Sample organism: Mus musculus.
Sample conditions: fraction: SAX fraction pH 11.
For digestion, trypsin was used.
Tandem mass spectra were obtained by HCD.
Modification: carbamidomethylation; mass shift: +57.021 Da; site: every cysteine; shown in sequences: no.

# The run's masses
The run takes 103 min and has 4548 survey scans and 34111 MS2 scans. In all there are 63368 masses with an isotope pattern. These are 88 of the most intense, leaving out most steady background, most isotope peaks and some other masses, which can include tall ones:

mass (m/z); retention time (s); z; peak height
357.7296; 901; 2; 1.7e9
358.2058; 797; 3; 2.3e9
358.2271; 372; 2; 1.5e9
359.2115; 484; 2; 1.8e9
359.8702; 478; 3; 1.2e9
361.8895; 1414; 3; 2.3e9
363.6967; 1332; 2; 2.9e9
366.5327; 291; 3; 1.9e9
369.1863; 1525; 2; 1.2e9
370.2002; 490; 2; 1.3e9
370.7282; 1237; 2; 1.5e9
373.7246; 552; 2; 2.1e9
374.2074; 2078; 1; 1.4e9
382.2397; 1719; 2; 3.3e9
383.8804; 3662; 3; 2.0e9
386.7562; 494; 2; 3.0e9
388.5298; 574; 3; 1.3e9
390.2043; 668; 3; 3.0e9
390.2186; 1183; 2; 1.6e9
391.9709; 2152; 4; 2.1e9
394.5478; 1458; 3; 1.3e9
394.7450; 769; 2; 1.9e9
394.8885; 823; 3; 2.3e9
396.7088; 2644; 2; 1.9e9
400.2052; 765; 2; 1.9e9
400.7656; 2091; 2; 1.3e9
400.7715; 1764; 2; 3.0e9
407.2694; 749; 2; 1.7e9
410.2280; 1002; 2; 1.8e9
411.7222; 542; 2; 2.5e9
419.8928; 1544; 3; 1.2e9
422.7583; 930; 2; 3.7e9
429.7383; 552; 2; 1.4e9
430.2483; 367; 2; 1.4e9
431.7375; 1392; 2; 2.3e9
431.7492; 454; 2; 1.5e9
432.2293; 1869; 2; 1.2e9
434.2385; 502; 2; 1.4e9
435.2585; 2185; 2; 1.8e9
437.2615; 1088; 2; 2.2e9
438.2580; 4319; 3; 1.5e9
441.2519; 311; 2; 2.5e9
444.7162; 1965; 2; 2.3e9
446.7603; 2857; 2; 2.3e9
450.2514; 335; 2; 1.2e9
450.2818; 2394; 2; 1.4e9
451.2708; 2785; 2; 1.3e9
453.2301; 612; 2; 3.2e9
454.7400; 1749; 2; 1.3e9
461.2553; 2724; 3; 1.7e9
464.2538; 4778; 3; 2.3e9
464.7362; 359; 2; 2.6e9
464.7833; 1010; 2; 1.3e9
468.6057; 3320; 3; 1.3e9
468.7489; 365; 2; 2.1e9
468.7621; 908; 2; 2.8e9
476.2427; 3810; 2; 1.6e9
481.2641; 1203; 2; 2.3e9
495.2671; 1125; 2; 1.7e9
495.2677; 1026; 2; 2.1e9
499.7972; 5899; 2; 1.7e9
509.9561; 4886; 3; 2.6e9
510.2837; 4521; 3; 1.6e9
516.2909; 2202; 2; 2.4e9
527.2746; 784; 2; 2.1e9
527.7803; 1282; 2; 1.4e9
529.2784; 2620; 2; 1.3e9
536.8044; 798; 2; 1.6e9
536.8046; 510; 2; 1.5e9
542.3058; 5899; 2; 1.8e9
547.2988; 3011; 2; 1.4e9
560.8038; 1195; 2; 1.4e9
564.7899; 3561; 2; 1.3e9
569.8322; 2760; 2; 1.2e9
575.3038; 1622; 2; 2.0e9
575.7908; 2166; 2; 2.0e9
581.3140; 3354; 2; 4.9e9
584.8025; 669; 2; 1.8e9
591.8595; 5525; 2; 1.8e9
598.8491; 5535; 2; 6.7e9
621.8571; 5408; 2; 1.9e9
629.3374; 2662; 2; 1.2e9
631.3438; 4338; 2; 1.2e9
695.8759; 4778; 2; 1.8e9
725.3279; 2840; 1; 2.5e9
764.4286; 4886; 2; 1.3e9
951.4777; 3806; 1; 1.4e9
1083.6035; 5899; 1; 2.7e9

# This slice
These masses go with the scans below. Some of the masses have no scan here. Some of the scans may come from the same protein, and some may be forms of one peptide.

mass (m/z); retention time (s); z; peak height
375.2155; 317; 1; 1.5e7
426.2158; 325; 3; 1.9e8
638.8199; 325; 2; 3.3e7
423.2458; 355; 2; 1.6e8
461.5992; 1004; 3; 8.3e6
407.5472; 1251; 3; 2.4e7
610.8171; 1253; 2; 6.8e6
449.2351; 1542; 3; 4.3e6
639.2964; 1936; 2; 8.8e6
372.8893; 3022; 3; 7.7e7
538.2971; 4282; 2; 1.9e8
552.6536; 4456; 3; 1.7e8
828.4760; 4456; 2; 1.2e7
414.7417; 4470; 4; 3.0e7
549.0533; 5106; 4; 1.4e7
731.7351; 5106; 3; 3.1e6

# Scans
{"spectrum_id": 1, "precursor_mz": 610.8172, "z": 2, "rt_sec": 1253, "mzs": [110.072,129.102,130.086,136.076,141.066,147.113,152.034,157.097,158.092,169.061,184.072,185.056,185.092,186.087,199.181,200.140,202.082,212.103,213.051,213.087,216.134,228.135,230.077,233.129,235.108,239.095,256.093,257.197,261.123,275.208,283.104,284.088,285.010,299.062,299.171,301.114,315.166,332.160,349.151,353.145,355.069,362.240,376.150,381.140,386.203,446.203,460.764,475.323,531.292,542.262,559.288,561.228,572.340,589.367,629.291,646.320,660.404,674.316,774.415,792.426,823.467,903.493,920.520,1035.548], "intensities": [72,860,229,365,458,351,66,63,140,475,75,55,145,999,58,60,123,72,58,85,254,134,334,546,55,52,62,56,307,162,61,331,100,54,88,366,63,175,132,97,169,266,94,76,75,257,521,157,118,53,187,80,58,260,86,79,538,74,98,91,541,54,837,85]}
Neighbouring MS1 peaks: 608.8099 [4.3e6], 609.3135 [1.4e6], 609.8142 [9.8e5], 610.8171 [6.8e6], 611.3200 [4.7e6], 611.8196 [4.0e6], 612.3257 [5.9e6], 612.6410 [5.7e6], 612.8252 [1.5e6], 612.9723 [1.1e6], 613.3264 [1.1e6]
Peptide candidates:
1. ANDPYANLSKK (0.99)
From: ATP-binding cassette sub-family F member 1 (Abcf1, Q6P542)
Interpreted peaks:
129.10	y1-H2O
130.09	y1-NH3
136.08	Y immonium
147.11	y1
158.09	a2
169.06	b2-NH3
185.09	DP-CO internal
186.09	b2
200.14	NL-CO internal
202.08	ND-CO internal
213.09	DP internal
216.13	SK internal
228.14	NL internal
230.08	ND internal
233.13	PY-CO internal
235.11	YA internal
257.20	y2-H2O
261.12	PY internal
275.21	y2
283.10	b3-H2O
284.09	b3-NH3
299.17	ANL internal
301.11	b3
315.17	NLS internal
332.16	PYA internal
349.15	YAN internal
362.24	y3
376.15	DPY internal
381.14	b4-NH3
386.20	ANLS internal
446.20	PYAN internal
460.76	y8++
475.32	y4
559.29	PYANL internal
561.23	b5
572.34	y5-NH3
589.37	y5
646.32	PYANLS internal
660.40	y6
823.47	y7
903.49	y8-NH3
920.52	y8
1035.55	y9

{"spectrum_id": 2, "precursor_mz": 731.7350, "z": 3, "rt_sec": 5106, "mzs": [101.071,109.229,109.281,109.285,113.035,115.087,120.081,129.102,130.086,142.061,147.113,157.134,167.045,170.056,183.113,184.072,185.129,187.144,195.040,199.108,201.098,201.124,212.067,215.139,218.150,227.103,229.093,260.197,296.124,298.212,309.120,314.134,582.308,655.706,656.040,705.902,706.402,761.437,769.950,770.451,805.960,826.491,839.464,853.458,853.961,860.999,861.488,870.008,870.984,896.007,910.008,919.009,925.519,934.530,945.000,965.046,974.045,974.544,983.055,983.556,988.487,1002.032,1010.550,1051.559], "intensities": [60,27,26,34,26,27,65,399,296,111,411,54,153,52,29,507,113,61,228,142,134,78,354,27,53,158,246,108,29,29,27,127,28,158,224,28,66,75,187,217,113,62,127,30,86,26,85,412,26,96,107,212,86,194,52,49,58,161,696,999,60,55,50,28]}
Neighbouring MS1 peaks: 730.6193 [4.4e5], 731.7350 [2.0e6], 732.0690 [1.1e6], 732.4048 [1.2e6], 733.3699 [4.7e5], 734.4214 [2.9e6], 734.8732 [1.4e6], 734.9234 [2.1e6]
Peptide candidates:
1. NNPESLPQHFRRGTLSVLK (0.90)
From: LIM domain and actin-binding protein 1 (Lima1, Q9ERG0)
Interpreted peaks:
101.07	Q immonium
120.08	F immonium
129.10	y1-H2O
130.09	y1-NH3
147.11	y1
183.11	SL-H2O internal
199.11	PE-CO internal
201.10	a2
201.12	SL internal
212.07	b2-NH3
215.14	y4-NH3++
227.10	PE internal
229.09	b2
260.20	y2
296.12	PES-H2O internal
309.12	b3-NH3
314.13	PES internal
655.71	y17+++
656.04	y17+++ isotope
761.44	y13-NH3++
769.95	y13++
770.45	y13++ isotope
826.49	y14++
861.00	y15-H2O++
861.49	y15-NH3++
870.01	y15++
925.52	y16-H2O++
934.53	y16++
974.05	y17-H2O++
974.54	y17-NH3++
983.06	y17++
983.56	y17++ isotope

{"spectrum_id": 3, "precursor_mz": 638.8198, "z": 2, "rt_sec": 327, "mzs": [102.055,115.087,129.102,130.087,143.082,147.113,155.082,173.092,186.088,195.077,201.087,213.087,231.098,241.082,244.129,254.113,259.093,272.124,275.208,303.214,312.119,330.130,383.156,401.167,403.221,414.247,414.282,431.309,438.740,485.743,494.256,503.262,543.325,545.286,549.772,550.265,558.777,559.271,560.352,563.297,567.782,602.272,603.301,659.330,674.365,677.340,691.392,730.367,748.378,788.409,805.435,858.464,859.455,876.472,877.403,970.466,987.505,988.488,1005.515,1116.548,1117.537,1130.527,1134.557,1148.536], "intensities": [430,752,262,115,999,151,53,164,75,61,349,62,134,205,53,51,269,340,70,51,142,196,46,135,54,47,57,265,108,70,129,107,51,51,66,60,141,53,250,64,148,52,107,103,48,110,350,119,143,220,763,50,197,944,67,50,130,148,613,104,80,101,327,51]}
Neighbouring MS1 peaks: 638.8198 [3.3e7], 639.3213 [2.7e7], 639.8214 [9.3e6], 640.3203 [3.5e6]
Peptide candidates:
1. AAEEANMERKK (0.99)
From: LIM domain and actin-binding protein 1 (Lima1, Q9ERG0)
Interpreted peaks:
102.06	E immonium
115.09	a2
129.10	y1-H2O
130.09	y1-NH3
143.08	b2
147.11	y1
173.09	AE-CO internal
186.09	AN internal
201.09	AE internal
231.10	EE-CO internal
241.08	EE-H2O internal
244.13	a3
254.11	b3-H2O
259.09	EE internal
272.12	b3
275.21	y2
312.12	AEE-H2O internal
330.13	AEE internal
383.16	b4-H2O
401.17	b4
403.22	y6++
414.25	ERK internal
414.28	y3-NH3
431.31	y3
438.74	y7++
494.26	y8-H2O++
503.26	y8++
543.33	y4-NH3
545.29	MERK internal
558.78	y9-H2O++
559.27	y9-NH3++
560.35	y4
567.78	y9++
603.30	y10++
674.37	y5-NH3
691.39	y5
788.41	y6-NH3
805.44	y6
858.46	y7-H2O
876.47	y7
987.51	y8-H2O
988.49	y8-NH3
1005.52	y8
1116.55	y9-H2O
1117.54	y9-NH3
1130.53	b10
1134.56	y9

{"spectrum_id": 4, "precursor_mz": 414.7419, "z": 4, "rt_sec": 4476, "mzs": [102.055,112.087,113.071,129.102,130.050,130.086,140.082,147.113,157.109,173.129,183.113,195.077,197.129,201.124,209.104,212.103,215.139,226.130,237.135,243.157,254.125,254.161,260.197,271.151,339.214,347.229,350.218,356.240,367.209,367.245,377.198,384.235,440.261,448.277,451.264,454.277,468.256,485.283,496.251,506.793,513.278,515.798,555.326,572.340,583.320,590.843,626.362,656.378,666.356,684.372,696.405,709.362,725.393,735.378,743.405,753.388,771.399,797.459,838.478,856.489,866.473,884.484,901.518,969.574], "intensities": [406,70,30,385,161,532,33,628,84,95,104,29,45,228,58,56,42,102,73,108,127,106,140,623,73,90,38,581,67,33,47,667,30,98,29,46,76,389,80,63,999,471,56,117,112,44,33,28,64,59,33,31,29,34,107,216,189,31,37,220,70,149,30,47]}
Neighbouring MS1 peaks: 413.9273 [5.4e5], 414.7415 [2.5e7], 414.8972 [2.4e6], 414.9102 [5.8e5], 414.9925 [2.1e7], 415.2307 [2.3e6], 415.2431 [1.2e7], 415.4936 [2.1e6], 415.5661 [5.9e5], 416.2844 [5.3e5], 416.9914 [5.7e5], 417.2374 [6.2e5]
Peptide candidates:
1. RNLELPRLSETSIK (0.99)
From: LIM domain and actin-binding protein 1 (Lima1, Q9ERG0)
Interpreted peaks:
102.06	E immonium
112.09	R-NH3 immonium
129.10	y1-H2O
130.09	y1-NH3
147.11	y1
173.13	LS-CO internal
183.11	LS-H2O internal
201.12	LS internal
243.16	a2
254.13	b2-NH3
254.16	PR internal
260.20	y2
271.15	b2
347.23	y3
356.24	a3
367.21	b3-NH3
367.25	LPR internal
384.24	b3
440.26	b7++
448.28	y4
454.28	PRLS internal
485.28	a4
496.25	b4-NH3
506.79	y9-H2O++
513.28	b4
515.80	y9++
572.34	y10++
583.32	PRLSE internal
626.36	b5
684.37	PRLSET internal

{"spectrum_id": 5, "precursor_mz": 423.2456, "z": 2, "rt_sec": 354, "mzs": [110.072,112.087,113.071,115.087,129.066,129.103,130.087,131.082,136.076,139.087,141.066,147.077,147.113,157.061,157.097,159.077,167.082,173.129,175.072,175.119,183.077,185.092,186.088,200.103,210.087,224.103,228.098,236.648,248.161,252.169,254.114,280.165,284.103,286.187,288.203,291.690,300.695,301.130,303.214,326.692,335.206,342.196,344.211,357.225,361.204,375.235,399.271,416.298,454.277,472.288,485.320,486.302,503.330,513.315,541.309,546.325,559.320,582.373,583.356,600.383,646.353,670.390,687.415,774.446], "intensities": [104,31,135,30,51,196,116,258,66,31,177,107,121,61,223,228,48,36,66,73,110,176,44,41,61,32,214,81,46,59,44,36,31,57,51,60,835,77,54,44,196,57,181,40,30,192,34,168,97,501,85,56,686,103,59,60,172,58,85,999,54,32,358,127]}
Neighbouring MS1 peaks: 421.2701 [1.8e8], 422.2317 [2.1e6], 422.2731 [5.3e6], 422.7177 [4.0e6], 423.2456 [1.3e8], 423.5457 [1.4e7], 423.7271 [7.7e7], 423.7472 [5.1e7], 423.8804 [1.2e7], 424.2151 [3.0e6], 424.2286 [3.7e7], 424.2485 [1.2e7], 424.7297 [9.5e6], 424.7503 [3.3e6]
Peptide candidates:
1. ASSPSLRK (0.99)
From: LIM domain and actin-binding protein 1 (Lima1, Q9ERG0)
Interpreted peaks:
112.09	R-NH3 immonium
129.10	y1-H2O
130.09	y1-NH3
131.08	a2
141.07	b2-H2O
147.08	SS-CO internal
147.11	y1
157.06	SS-H2O internal
157.10	SP-CO internal
159.08	b2
167.08	SP-H2O internal
175.07	SS internal
185.09	SP internal
228.10	b3-H2O
252.17	y4++
286.19	y2-NH3
291.69	y5-H2O++
300.70	y5++
303.21	y2
335.21	y6-H2O++
344.21	y6++
357.23	SLR internal
399.27	y3-NH3
416.30	y3
454.28	PSLR internal
485.32	y4-H2O
486.30	y4-NH3
503.33	y4
582.37	y5-H2O
583.36	y5-NH3
600.38	y5
670.39	y6-NH3
687.42	y6
774.45	y7

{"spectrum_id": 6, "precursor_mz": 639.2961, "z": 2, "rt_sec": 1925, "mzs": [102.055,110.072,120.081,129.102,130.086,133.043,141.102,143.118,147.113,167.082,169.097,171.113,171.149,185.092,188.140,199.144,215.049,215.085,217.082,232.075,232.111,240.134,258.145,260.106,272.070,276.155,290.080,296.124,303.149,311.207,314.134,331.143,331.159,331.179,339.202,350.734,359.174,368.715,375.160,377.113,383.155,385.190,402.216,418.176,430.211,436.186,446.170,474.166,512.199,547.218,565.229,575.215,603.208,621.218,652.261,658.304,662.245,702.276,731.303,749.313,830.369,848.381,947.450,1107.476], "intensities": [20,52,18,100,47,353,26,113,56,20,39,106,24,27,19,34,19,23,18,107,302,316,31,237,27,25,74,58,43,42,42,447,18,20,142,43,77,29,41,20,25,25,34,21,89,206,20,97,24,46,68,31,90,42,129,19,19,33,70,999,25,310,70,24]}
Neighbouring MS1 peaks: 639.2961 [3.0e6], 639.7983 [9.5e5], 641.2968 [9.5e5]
Peptide candidates:
1. VACVVPSECEK (0.99)
From: Solute carrier family 5 member 4B (Slc5a4b, Q91ZP4)
Interpreted peaks:
102.06	E immonium
129.10	y1-H2O
130.09	y1-NH3
133.04	C(cam) immonium
143.12	a2
147.11	y1
167.08	PS-H2O internal
171.11	b2
171.15	VV-CO internal
185.09	PS internal
199.14	VV internal
217.08	SE internal
232.08	AC internal
232.11	CV-CO internal
258.15	y2-H2O
260.11	CV internal
272.07	EC-H2O internal
276.16	y2
290.08	EC internal
296.12	PSE-H2O internal
303.15	a3
314.13	PSE internal
331.14	b3
359.17	CVV internal
375.16	y6++
377.11	SEC internal
402.22	a4
418.18	y3-H2O
430.21	b4
436.19	y3
474.17	PSEC internal
547.22	y4-H2O
565.23	y4
603.21	PSECE internal
652.26	y5
731.30	y6-H2O
749.31	y6
830.37	y7-H2O
848.38	y7
947.45	y8
1107.48	y9

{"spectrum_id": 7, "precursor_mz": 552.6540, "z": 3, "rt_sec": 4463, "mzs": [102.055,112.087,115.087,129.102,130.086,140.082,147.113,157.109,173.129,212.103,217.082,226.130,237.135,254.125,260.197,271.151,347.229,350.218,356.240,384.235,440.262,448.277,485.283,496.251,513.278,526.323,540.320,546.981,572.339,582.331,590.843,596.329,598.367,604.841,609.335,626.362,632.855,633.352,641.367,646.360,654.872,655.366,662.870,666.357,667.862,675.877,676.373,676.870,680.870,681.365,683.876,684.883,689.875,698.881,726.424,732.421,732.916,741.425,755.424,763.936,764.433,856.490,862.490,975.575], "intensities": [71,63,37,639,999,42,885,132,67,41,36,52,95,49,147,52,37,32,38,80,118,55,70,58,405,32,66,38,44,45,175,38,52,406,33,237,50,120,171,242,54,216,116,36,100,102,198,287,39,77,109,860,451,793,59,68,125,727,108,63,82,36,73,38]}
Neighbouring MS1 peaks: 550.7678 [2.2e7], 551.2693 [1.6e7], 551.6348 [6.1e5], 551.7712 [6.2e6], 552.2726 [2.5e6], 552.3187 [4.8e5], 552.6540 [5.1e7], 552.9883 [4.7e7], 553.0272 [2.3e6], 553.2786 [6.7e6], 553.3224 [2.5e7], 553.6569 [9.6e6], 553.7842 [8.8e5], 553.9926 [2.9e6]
The same neutral mass as scan 4, in a different charge state and at about the same time. The peaks in common include that scan's b4, b5, b7++, y1, y2, y3, y4 and y10++.
Peptide candidates:
1. RNLELPRLSETSIK (0.99)
From: LIM domain and actin-binding protein 1 (Lima1, Q9ERG0)
Interpreted peaks:
102.06	E immonium
112.09	R-NH3 immonium
129.10	y1-H2O
130.09	y1-NH3
147.11	y1
217.08	SE internal
254.13	b2-NH3
260.20	y2
271.15	b2
347.23	y3
356.24	a3
384.24	b3
440.26	b7++
448.28	y4
485.28	a4
496.25	b4-NH3
513.28	b4
540.32	b9++
546.98	prec-NH3+++
572.34	y10++
596.33	b10-NH3++
598.37	a5
604.84	b10++
609.34	b5-NH3
626.36	b5
646.36	b11-H2O++
655.37	b11++
689.88	b12-H2O++
698.88	b12++
741.43	y13-H2O++
755.42	b13++
862.49	b7-NH3
975.58	b8-NH3

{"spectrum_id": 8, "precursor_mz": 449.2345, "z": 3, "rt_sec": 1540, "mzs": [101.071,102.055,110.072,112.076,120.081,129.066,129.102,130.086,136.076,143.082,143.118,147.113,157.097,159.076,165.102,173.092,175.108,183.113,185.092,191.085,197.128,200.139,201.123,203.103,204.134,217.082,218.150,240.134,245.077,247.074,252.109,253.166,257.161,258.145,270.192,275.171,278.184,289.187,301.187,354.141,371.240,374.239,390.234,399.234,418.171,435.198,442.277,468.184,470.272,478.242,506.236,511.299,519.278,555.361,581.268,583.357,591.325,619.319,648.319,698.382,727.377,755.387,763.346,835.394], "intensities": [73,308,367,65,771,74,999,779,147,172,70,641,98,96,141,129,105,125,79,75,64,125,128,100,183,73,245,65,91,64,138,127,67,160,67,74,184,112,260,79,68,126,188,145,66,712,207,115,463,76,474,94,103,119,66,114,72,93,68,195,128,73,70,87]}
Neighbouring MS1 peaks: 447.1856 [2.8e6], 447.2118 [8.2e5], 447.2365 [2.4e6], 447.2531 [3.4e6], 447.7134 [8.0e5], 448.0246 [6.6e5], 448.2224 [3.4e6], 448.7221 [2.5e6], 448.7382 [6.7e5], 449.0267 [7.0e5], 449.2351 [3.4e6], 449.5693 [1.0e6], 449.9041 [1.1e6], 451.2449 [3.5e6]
Peptide candidates:
1. RYDALSEHNLK (0.95)
From: Zinc fingers and homeoboxes protein 1 (Zhx1, P70121)
Interpreted peaks:
102.06	E immonium
110.07	H immonium
129.10	y1-H2O
130.09	y1-NH3
136.08	Y immonium
147.11	y1
354.14	SEH internal
374.24	y3
418.17	b3-NH3
435.20	b3
468.18	SEHN internal
478.24	a4
506.24	b4
511.30	y4
591.33	a5
619.32	b5
727.38	y6
835.39	b7
Likely interfering peptide: LREALDEETAAK, charge 3, m/z 449.24; its peaks: y2 218.15, b2 270.19, y3 289.19, y4 390.23, b3 399.23, b4 470.27, y5 519.28, b5 583.36, y6 648.32, b6 698.38, y7 763.35

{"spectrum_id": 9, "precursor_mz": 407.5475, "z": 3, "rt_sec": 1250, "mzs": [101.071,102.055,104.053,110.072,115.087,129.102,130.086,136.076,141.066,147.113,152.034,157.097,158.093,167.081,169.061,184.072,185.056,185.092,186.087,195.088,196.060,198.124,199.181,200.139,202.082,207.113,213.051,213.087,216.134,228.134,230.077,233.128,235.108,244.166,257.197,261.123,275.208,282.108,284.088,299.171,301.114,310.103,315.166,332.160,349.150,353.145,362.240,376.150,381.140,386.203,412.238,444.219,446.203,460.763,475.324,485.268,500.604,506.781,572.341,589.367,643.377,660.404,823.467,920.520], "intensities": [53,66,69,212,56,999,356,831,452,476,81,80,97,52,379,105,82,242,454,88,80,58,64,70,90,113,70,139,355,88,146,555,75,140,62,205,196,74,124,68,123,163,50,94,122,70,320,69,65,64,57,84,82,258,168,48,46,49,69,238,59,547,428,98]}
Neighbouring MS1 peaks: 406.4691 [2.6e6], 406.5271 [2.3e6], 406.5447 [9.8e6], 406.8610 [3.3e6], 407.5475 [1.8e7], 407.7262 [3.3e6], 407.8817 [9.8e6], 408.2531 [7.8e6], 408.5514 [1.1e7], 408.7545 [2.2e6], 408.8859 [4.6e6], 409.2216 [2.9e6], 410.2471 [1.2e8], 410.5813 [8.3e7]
The same neutral mass as scan 1, at another charge and at about the same time. Shared peaks include that scan's y2, y3, y4, y5, y6, y7, y8 and y8++.
Peptide candidates:
1. ANDPYANLSKK (0.99)
From: ATP-binding cassette sub-family F member 1 (Abcf1, Q6P542)
Interpreted peaks:
129.10	y1-H2O
130.09	y1-NH3
136.08	Y immonium
147.11	y1
158.09	a2
169.06	b2-NH3
185.09	DP-CO internal
186.09	b2
198.12	SK-H2O internal
200.14	NL-CO internal
202.08	ND-CO internal
207.11	YA-CO internal
213.09	DP internal
216.13	SK internal
228.13	NL internal
230.08	ND internal
233.13	PY-CO internal
235.11	YA internal
257.20	y2-H2O
261.12	PY internal
275.21	y2
284.09	b3-NH3
299.17	ANL internal
301.11	b3
315.17	NLS internal
332.16	PYA internal
349.15	YAN internal
362.24	y3
376.15	DPY internal
381.14	b4-NH3
386.20	ANLS internal
412.24	y7++
446.20	PYAN internal
460.76	y8++
475.32	y4
572.34	y5-NH3
589.37	y5
643.38	y6-NH3
660.40	y6
823.47	y7
920.52	y8

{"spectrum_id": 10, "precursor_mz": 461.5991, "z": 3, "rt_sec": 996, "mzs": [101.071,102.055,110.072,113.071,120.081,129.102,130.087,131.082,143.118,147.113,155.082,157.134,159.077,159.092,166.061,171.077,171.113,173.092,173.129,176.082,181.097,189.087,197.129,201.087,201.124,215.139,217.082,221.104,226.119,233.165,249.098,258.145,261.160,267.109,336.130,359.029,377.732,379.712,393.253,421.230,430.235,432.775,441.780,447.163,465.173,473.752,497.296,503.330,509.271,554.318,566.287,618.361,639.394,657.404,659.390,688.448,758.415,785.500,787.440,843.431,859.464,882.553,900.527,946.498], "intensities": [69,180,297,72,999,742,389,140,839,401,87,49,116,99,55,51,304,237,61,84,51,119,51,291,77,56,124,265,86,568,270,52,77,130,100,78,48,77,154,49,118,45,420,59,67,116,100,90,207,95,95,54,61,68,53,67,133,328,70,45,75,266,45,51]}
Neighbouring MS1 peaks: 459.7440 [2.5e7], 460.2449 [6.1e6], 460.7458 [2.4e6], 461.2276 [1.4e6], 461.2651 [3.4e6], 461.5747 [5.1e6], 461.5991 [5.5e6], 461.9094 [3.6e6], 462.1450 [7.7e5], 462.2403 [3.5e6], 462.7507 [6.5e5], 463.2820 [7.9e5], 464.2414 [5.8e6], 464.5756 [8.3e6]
Peptide candidates:
1. AVAEEPPGLRSKK picked at isotope +1 (0.90)
From: ATP-binding cassette sub-family F member 1 (Abcf1, Q6P542)
Interpreted peaks:
102.06	E immonium
129.10	y1-H2O
130.09	y1-NH3
143.12	a2
147.11	y1
171.11	b2
393.25	y7++
432.78	y8-H2O++
441.78	y8++
497.30	y9-H2O++
639.39	PGLRSK internal
688.45	y6
785.50	y7
882.55	y8

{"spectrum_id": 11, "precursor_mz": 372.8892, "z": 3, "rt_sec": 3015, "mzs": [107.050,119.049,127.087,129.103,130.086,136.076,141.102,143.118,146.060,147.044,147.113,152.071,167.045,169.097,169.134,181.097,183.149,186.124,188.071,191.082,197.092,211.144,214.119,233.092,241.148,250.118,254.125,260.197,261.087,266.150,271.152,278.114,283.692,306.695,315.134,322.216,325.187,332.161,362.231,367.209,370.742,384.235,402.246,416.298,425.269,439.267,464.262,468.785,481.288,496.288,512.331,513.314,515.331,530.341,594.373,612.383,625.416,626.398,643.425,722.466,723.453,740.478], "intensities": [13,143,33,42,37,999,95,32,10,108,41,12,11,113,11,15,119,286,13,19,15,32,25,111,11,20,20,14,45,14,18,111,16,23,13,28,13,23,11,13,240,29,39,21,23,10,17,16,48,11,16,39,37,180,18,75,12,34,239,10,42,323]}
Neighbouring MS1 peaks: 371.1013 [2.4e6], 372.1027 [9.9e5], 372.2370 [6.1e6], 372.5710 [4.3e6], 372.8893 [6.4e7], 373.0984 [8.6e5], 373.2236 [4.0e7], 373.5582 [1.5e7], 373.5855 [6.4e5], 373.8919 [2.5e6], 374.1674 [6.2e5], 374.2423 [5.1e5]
Peptide candidates:
1. YNVPLNRLK (0.99)
From: LIM domain and actin-binding protein 1 (Lima1, Q9ERG0)
Interpreted peaks:
129.10	y1-H2O
130.09	y1-NH3
136.08	Y immonium
147.11	y1
183.15	PL-CO internal
186.12	NV-CO internal
211.14	PL internal
214.12	NV internal
250.12	a2
260.20	y2
261.09	b2-NH3
271.15	NR internal
278.11	b2
322.22	y5++
325.19	PLN internal
362.23	y6-NH3++
370.74	y6++
384.24	LNR internal
416.30	y3
468.79	y8-NH3++
481.29	PLNR internal
512.33	y4-H2O
513.31	y4-NH3
530.34	y4
594.37	PLNRL internal
626.40	y5-NH3
643.43	y5
723.45	y6-NH3
740.48	y6

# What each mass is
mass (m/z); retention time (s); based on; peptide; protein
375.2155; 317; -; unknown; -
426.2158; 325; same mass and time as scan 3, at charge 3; AAEEANMERKK; Lima1
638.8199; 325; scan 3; AAEEANMERKK; Lima1
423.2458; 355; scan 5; ASSPSLRK; Lima1
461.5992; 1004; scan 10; AVAEEPPGLRSKK picked at isotope +1; Abcf1
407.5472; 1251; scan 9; ANDPYANLSKK; Abcf1
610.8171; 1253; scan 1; ANDPYANLSKK; Abcf1
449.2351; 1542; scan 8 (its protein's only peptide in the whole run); RYDALSEHNLK; Zhx1 (rests on one peptide)
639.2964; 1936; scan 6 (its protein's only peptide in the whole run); VACVVPSECEK; Slc5a4b (rests on one peptide)
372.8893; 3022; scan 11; YNVPLNRLK; Lima1
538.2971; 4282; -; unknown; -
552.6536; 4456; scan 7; RNLELPRLSETSIK; Lima1
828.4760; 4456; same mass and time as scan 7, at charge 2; RNLELPRLSETSIK; Lima1
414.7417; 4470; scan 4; RNLELPRLSETSIK; Lima1
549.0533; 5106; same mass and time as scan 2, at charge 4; NNPESLPQHFRRGTLSVLK; Lima1
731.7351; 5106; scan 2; NNPESLPQHFRRGTLSVLK; Lima1

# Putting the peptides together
- Scans 1, 9 and 10: 2 peptides of ATP-binding cassette sub-family F member 1 (Abcf1, Q6P542). These scans cover residues 163-175 and 238-248 of its 837 residues.
- Scans 2, 3, 4, 5, 7 and 11: 5 peptides of LIM domain and actin-binding protein 1 (Lima1, Q9ERG0). These scans cover residues 44-73, 190-198, 255-268 and 605-612 of its 753 residues.